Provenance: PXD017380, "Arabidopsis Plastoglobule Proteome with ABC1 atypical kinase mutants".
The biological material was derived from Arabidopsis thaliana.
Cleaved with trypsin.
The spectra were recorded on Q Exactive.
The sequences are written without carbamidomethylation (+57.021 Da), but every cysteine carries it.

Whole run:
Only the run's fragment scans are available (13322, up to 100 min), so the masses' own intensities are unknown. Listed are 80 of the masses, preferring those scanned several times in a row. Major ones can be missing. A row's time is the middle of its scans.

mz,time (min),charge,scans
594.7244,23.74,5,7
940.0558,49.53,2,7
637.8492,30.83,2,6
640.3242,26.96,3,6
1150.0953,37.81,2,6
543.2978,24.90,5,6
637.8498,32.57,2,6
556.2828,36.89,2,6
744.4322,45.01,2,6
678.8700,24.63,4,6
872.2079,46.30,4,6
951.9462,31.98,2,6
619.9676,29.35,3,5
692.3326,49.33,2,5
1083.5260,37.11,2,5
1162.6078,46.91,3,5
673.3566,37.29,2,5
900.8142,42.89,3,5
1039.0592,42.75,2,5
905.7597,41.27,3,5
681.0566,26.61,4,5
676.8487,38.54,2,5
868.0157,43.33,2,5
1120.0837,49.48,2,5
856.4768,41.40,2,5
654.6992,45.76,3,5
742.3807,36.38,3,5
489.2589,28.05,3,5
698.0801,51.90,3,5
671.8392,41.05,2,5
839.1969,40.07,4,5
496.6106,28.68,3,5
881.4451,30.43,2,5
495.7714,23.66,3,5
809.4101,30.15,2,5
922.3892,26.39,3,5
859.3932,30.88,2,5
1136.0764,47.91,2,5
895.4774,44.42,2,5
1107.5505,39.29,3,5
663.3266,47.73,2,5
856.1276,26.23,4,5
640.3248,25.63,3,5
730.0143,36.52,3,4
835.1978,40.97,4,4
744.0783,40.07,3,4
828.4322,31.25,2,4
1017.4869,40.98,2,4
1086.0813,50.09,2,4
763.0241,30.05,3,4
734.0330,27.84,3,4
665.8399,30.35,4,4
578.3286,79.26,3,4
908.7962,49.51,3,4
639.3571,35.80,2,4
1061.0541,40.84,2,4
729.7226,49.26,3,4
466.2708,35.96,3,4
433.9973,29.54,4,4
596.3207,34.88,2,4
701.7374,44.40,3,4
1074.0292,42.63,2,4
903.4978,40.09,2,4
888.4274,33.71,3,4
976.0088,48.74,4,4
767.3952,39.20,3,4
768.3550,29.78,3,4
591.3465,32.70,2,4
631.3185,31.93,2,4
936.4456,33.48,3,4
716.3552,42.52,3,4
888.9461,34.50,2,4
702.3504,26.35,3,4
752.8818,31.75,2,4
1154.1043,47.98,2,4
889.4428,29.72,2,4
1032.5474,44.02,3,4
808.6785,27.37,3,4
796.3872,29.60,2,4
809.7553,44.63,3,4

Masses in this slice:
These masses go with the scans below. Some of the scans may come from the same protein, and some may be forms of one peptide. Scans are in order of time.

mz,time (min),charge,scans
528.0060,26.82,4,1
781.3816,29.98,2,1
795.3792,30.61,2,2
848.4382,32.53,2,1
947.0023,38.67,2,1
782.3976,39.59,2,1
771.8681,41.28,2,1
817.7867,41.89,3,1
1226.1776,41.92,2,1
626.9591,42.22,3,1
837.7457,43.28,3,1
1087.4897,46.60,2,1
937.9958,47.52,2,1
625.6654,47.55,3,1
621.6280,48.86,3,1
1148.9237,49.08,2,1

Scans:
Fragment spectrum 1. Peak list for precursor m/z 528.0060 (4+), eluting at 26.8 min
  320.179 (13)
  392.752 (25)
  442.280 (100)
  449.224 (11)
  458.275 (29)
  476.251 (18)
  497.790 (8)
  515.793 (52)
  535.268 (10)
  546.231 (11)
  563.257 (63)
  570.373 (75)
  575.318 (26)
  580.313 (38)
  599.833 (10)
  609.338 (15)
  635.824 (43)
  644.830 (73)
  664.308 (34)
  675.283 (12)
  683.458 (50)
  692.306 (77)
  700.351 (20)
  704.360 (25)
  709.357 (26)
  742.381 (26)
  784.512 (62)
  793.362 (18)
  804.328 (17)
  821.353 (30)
ID: YRENEEEEDMTIKPAVR
Reliability: very high
Lower-ranked matches: none found
Labelled peaks: 392.752 = y7++, 442.280 = y4, 458.275 = y8++, 515.793 = y9++, 535.268 = a4, 546.231 = b4-NH3, 563.257 = b4, 570.373 = y5, 580.313 = y10++, 635.824 = y11-H2O++, 644.830 = y11++, 664.308 = a5, 675.283 = b5-NH3, 683.458 = y6, 692.306 = b5, 700.351 = y12-H2O++, 709.357 = y12++, 784.512 = y7, 804.328 = b6-NH3, 821.353 = b6

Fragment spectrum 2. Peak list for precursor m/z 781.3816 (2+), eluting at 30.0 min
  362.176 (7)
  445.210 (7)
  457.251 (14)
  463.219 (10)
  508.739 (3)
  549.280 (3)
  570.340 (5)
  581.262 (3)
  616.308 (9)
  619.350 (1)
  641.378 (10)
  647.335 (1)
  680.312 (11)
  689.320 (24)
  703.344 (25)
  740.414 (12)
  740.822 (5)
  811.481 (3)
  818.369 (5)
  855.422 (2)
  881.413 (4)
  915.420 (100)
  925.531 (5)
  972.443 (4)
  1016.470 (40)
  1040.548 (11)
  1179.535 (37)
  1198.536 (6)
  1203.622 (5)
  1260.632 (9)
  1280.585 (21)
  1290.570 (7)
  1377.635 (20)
ID: ALPTYTPDSPGDATR
Reliability: very high
Lower-ranked matches: none found
Labelled peaks: 362.176 = PTY internal, 445.210 = y4-NH3, 463.219 = PTYT internal, 508.739 = y10++, 581.262 = y11-H2O++, 616.308 = y6, 680.312 = y13-H2O++, 689.320 = y13++, 703.344 = y7, 818.369 = y8, 915.420 = y9, 1016.470 = y10, 1179.535 = y11, 1280.585 = y12, 1377.635 = y13

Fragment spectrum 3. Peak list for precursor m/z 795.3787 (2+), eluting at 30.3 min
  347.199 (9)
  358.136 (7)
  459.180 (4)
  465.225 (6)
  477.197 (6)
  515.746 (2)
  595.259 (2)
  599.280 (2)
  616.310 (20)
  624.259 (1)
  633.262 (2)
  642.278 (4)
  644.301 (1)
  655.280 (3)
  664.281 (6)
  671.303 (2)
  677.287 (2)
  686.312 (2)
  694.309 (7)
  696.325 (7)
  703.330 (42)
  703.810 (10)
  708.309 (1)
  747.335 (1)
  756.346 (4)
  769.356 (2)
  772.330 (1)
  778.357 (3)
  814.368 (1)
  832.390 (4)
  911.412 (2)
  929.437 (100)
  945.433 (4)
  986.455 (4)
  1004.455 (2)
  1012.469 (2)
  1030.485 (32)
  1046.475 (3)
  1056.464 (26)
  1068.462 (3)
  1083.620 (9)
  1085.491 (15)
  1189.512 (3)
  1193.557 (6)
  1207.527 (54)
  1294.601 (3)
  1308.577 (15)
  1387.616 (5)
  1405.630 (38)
ID: ALPTYT[+27.9949]PDSPGDATR
Reliability: very low
Lower-ranked matches: ALPTYTPDS[+27.9949]PGDATR (very low)
Localization is not certain.
Labelled peaks, assuming the first: 347.199 = y3, 595.259 = y11-H2O++, 599.280 = y6-NH3, 616.310 = y6, 686.312 = y7-NH3, 694.309 = y13-H2O++, 703.330 = y7, 1189.512 = y11-H2O, 1207.527 = y11, 1308.577 = y12, 1387.616 = y13-H2O, 1405.630 = y13

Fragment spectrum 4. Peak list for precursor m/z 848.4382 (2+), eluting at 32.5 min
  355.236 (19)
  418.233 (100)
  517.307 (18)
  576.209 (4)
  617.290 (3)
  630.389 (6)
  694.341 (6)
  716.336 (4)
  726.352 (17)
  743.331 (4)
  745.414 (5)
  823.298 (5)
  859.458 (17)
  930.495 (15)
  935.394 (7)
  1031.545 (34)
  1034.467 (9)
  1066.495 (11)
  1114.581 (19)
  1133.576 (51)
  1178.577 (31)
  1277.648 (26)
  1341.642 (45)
ID: ILQYM[+15.9949]TANDIVPSSK
Reliability: very high
Lower-ranked matches: none found
Labelled peaks: 355.236 = b3, 418.233 = y4, 517.307 = y5, 630.389 = y6, 726.352 = y13-H2O++, 745.414 = y7, 859.458 = y8, 930.495 = y9, 1031.545 = y10, 1066.495 = b9, 1114.581 = y11-CH4SO, 1178.577 = y11, 1277.648 = y12-CH4SO, 1341.642 = y12

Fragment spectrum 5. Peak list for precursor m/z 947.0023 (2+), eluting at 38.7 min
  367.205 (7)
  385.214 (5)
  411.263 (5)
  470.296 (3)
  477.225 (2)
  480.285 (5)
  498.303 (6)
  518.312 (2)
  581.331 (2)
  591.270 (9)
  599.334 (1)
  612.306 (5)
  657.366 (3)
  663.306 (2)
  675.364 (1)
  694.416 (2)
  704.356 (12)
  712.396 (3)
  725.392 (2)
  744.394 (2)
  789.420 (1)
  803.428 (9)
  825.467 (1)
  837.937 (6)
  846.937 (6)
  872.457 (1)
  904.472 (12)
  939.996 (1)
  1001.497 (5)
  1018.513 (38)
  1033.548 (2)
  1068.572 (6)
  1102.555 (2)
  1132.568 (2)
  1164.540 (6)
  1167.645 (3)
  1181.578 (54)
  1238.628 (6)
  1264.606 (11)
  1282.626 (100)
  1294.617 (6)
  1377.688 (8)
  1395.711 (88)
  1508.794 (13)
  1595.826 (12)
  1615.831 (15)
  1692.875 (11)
ID: ISPSILTYNTVINACAR
Reliability: very high
Lower-ranked matches: none found
Labelled peaks: 411.263 = PSIL internal, 477.225 = y4, 480.285 = b5-H2O, 591.270 = y5, 694.416 = b7-H2O, 704.356 = y6, 789.420 = y14-H2O++, 803.428 = y7, 837.937 = y15-H2O++, 846.937 = y15++, 904.472 = y8, 1018.513 = y9, 1181.578 = y10, 1264.606 = y11-H2O, 1282.626 = y11, 1377.688 = y12-H2O, 1395.711 = y12, 1508.794 = y13, 1595.826 = y14, 1692.875 = y15

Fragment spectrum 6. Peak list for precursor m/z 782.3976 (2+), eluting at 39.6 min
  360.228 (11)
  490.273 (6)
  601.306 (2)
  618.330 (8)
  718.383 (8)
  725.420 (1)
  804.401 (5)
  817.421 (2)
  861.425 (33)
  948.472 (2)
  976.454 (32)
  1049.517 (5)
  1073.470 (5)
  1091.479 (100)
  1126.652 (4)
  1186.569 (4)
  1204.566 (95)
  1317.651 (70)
ID: FVIIDDGWQSVER
Reliability: very high
Lower-ranked matches: none found
Labelled peaks: 360.228 = b3, 618.330 = y5, 804.401 = y6, 861.425 = y7, 976.454 = y8, 1073.470 = y9-H2O, 1091.479 = y9, 1204.566 = y10, 1317.651 = y11

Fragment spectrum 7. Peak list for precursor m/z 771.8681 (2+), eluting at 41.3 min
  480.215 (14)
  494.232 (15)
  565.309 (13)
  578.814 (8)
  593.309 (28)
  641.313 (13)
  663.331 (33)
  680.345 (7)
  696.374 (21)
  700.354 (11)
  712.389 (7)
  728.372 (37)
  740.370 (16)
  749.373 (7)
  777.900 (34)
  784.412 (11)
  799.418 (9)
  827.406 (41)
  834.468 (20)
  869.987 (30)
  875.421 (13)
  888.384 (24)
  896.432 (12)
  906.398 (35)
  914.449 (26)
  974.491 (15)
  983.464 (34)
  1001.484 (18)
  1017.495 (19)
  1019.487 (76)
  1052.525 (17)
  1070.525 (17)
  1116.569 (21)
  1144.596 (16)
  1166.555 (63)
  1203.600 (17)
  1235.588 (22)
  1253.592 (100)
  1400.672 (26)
ID: AAFSFLQDHVSSSF
Reliability: very high
Lower-ranked matches: none found
Labelled peaks: 663.331 = y6, 888.384 = y8-H2O, 906.398 = y8, 1001.484 = y9-H2O, 1017.495 = b9, 1019.487 = y9, 1116.569 = b10, 1166.555 = y10, 1203.600 = b11, 1235.588 = y11-H2O, 1253.592 = y11, 1400.672 = y12

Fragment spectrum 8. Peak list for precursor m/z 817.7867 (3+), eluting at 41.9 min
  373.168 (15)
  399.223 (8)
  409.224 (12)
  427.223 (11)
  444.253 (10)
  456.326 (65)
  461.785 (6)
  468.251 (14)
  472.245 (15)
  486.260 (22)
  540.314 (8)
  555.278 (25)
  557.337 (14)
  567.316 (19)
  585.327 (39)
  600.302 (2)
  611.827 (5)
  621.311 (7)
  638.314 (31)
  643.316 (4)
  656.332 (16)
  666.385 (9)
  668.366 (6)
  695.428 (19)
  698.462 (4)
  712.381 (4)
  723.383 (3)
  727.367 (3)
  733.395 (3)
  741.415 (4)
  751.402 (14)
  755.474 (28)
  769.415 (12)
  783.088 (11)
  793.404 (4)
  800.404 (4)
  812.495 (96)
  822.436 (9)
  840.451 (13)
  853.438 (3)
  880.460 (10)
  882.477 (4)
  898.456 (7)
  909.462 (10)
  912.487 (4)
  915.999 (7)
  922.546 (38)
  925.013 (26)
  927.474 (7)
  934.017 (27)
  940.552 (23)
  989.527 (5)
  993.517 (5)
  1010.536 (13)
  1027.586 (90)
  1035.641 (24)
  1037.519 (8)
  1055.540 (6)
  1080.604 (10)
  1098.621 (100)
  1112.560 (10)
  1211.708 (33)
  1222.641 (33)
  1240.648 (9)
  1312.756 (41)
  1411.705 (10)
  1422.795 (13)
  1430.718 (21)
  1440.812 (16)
ID: IVSEGVPESIQTLASQGGIEPLVK
Reliability: very high
Lower-ranked matches: none found
Labelled peaks: 427.223 = PESI internal, 456.326 = y4, 468.251 = b5-H2O, 486.260 = b5, 555.278 = PESIQ internal, 557.337 = a6, 567.316 = b6-H2O, 585.327 = b6, 656.332 = PESIQT internal, 755.474 = y7, 812.495 = y8, 898.456 = b9, 922.546 = y9-H2O, 925.013 = y18-H2O++, 934.017 = y18++, 940.552 = y9, 1027.586 = y10, 1080.604 = y11-H2O, 1098.621 = y11, 1211.708 = y12, 1222.641 = b12-H2O, 1240.648 = b12, 1312.756 = y13, 1422.795 = y14-H2O, 1440.812 = y14

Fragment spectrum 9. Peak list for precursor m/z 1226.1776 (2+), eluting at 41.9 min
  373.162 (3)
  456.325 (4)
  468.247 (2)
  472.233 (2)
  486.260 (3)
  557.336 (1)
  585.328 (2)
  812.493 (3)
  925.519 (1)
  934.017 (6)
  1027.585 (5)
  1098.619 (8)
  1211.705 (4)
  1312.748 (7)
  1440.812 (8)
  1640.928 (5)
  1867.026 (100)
Same neutral mass as scan 8, in a different charge state and at about the same time. The peaks in common include that scan's y4, y8, y10, y11, y12, y13, y14 and y18++.
ID: IVSEGVPESIQTLASQGGIEPLVK
Reliability: high
Lower-ranked matches: none found
Labelled peaks: 456.325 = y4, 468.247 = b5-H2O, 486.260 = b5, 557.336 = a6, 585.328 = b6, 812.493 = y8, 934.017 = y18++, 1027.585 = y10, 1098.619 = y11, 1211.705 = y12, 1312.748 = y13, 1440.812 = y14, 1640.928 = y16, 1867.026 = y18

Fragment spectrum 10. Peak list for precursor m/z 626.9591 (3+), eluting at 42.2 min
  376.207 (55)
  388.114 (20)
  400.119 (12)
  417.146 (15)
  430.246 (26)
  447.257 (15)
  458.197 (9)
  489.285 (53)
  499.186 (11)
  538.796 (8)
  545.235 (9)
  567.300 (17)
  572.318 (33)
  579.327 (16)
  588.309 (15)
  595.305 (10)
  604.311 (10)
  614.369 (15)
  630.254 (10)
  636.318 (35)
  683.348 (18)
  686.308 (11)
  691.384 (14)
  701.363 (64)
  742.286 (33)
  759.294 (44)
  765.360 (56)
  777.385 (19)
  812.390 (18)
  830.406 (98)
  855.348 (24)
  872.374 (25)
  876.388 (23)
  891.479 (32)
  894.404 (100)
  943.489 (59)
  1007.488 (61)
ID: WDDVNELLEEM[+15.9949]LSNR
Reliability: very high
Lower-ranked matches: none found
Labelled peaks: 417.146 = b3, 489.285 = y4, 572.318 = y5-CH4SO, 630.254 = b5, 636.318 = y5, 701.363 = y6-CH4SO, 759.294 = b6, 765.360 = y6, 830.406 = y7-CH4SO, 855.348 = b7-NH3, 872.374 = b7, 876.388 = y7-H2O, 894.404 = y7, 943.489 = y8-CH4SO, 1007.488 = y8

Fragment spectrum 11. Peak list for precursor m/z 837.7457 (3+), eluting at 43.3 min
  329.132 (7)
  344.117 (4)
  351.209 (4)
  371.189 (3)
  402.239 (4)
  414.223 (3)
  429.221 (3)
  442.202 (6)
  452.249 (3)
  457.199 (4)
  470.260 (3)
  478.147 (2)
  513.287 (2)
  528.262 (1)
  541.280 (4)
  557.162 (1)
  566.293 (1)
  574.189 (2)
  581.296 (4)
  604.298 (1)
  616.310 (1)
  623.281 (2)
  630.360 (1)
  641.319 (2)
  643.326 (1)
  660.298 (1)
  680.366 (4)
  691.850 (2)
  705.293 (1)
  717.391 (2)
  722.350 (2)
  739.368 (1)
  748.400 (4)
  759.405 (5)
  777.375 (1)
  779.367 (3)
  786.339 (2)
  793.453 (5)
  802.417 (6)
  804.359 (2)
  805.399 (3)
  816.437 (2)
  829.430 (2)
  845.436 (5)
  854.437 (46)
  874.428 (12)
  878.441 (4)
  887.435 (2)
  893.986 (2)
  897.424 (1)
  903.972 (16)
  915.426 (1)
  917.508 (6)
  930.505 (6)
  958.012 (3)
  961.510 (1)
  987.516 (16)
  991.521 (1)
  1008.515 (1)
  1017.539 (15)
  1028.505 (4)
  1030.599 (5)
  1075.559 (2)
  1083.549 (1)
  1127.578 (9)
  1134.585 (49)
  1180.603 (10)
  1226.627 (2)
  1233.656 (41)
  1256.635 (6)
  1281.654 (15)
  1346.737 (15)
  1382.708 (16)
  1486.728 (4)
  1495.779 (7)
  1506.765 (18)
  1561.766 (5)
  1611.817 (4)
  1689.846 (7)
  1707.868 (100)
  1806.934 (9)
ID: TM[+15.9949]NDGGIVPDLTTYSHLVETFGK
Reliability: very high
Lower-ranked matches: none found
Labelled peaks: 351.209 = y3, 452.249 = y4, 574.189 = b6-H2O, 581.296 = y5, 641.319 = y11++, 680.366 = y6, 691.850 = y12++, 705.293 = b7, 748.400 = y13++, 786.339 = b8-H2O, 793.453 = y7, 804.359 = b8, 845.436 = y15-H2O++, 854.437 = y15++, 903.972 = y16++, 930.505 = y8, 1008.515 = y19-H2O++, 1017.539 = y9, 1180.603 = y10, 1281.654 = y11, 1382.708 = y12, 1495.779 = y13, 1689.846 = y15-H2O, 1707.868 = y15, 1806.934 = y16
Probably co-isolated: APCIVFIDEIDAVGR, 2+, precursor 837.93. Ions: 329.132 = b3, 541.280 = b5, 630.360 = y6, 759.405 = y7, 874.428 = y8, 987.516 = y9, 1134.585 = y10, 1233.656 = y11, 1346.737 = y12, 1506.765 = y13

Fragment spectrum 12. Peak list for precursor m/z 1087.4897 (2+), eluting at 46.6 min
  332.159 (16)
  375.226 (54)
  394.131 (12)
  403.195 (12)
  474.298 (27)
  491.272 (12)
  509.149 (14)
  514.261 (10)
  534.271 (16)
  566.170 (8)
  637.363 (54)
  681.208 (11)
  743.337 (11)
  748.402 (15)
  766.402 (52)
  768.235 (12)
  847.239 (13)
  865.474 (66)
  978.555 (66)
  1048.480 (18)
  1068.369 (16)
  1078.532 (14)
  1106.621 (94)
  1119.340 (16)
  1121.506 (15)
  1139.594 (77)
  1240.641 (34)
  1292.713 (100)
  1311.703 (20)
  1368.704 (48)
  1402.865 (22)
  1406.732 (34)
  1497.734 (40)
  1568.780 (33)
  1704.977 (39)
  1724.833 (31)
ID: GDYDDDSNWQIVEYVLDK
Reliability: very high
Lower-ranked matches: none found
Labelled peaks: 375.226 = y3, 394.131 = DYD internal, 474.298 = y4, 566.170 = b5, 637.363 = y5, 681.208 = b6, 748.402 = y6-H2O, 766.402 = y6, 768.235 = b7, 865.474 = y7, 978.555 = y8, 1068.369 = b9, 1106.621 = y9, 1292.713 = y10, 1406.732 = y11

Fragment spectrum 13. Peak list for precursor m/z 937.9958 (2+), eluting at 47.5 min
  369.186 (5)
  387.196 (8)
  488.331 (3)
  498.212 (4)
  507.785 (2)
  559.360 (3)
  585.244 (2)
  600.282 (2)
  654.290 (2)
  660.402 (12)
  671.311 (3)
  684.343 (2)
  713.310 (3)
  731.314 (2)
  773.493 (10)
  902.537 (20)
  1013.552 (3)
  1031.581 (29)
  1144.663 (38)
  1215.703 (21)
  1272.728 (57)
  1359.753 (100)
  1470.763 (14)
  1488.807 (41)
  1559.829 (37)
ID: ESVAESGALEEITALLSR
Reliability: very high
Lower-ranked matches: none found
Labelled peaks: 369.186 = b4-H2O, 387.196 = b4, 507.785 = y9-NH3++, 559.360 = y5, 660.402 = y6, 713.310 = b8-H2O, 731.314 = b8, 773.493 = y7, 902.537 = y8, 1031.581 = y9, 1144.663 = y10, 1215.703 = y11, 1272.728 = y12, 1359.753 = y13, 1488.807 = y14, 1559.829 = y15

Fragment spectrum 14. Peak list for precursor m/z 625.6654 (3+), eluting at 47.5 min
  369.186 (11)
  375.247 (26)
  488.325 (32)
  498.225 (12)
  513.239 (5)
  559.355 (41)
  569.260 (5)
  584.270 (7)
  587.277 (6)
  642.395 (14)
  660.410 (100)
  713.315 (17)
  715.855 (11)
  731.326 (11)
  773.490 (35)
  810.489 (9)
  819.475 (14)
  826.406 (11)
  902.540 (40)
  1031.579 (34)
The same neutral mass as scan 13, at another charge and at about the same time. Recurring here: that scan's b8, y5, y6, y7, y8 and y9.
ID: ESVAESGALEEITALLSR
Reliability: high
Lower-ranked matches: none found
Labelled peaks: 369.186 = b4-H2O, 488.325 = y4, 498.225 = b5-H2O, 559.355 = y5, 642.395 = y6-H2O, 660.410 = y6, 713.315 = b8-H2O, 731.326 = b8, 773.490 = y7, 826.406 = b9-H2O, 902.540 = y8, 1031.579 = y9

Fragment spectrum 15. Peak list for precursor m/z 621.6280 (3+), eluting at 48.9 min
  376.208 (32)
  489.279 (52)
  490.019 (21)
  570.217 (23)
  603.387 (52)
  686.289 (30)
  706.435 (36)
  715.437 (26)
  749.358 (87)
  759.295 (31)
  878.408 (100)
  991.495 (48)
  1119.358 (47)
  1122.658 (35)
Against scan 10, this peptide measures about 15.99 Da lighter. The peaks in common include scan 10's b6 and y4. Moved by the same mass: scan 10's y6 to 749.358, y7 to 878.408, y8 to 991.495.
ID: WDDVNELLEEMLSNR
Reliability: high
Lower-ranked matches: none found
Labelled peaks: 489.279 = y4, 749.358 = y6, 759.295 = b6, 878.408 = y7, 991.495 = y8

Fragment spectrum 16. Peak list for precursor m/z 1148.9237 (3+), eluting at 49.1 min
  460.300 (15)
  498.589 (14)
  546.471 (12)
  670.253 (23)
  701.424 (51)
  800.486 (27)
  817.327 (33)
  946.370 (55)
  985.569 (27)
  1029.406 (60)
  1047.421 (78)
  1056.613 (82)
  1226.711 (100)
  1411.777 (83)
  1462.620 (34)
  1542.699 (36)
ID: TPGHPENFETPGVEATTGPLGQGIANAVGLALAEK at M+1
Reliability: low
Lower-ranked matches: TPGHPEN[+0.9840]FETPGVEATTGPLGQGIANAVGLALAEK (very low)
A deamidated peptide is hard to tell from a heavier isotope of the unmodified one.
Labelled peaks, assuming the first: 701.424 = y7, 800.486 = y8, 985.569 = y10, 1056.613 = y11, 1226.711 = y13, 1411.777 = y15

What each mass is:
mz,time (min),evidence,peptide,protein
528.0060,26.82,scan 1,YRENEEEEDMTIKPAVR,DIN10
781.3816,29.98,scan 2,ALPTYTPDSPGDATR,TKL-2
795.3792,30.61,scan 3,ALPTYT[+27.9949]PDSPGDATR (only a guess),"TKL-2, if the peptide is right"
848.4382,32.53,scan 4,ILQYM[+15.9949]TANDIVPSSK,PTAC2
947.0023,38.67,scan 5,ISPSILTYNTVINACAR,PTAC2
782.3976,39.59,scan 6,FVIIDDGWQSVER,DIN10
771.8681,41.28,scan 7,AAFSFLQDHVSSSF,PTAC2
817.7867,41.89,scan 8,IVSEGVPESIQTLASQGGIEPLVK,"phosphoglucomutase (alpha-D-glucose-1,6-bisphosphate-dependent) (A0A7G2DSK9)"
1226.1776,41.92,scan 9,IVSEGVPESIQTLASQGGIEPLVK,"phosphoglucomutase (alpha-D-glucose-1,6-bisphosphate-dependent) (A0A7G2DSK9)"
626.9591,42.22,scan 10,WDDVNELLEEM[+15.9949]LSNR,PTAC2
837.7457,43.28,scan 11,TM[+15.9949]NDGGIVPDLTTYSHLVETFGK,PTAC2
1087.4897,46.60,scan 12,GDYDDDSNWQIVEYVLDK,PTAC2
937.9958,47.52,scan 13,ESVAESGALEEITALLSR,"phosphoglucomutase (alpha-D-glucose-1,6-bisphosphate-dependent) (A0A7G2DSK9)"
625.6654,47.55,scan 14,ESVAESGALEEITALLSR,"phosphoglucomutase (alpha-D-glucose-1,6-bisphosphate-dependent) (A0A7G2DSK9)"
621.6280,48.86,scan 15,WDDVNELLEEMLSNR,PTAC2
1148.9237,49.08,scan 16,TPGHPENFETPGVEATTGPLGQGIANAVGLALAEK at M+1 (uncertain),"TKL-2, if the peptide is right"

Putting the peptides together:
- Scans 1 and 6: 2 peptides of galactinol--sucrose galactosyltransferase (DIN10, F4K470). These scans cover residues 87-103 and 334-346 of its 844 residues.
- Scans 4, 5, 7, 10, 11, 12 and 15: 6 peptides of Pentatricopeptide repeat-containing protein At1g74850, chloroplastic (PTAC2, Q9S7Q2). These scans cover residues 207-223, 272-294, 444-458, 613-627, 641-658 and 770-783 of its 862 residues.
- Scans 8, 9, 13 and 14: 2 peptides of phosphoglucomutase (alpha-D-glucose-1,6-bisphosphate-dependent) (AT9943_LOCUS2029, A0A7G2DSK9). These scans cover residues 182-199 and 749-772 of its 1433 residues.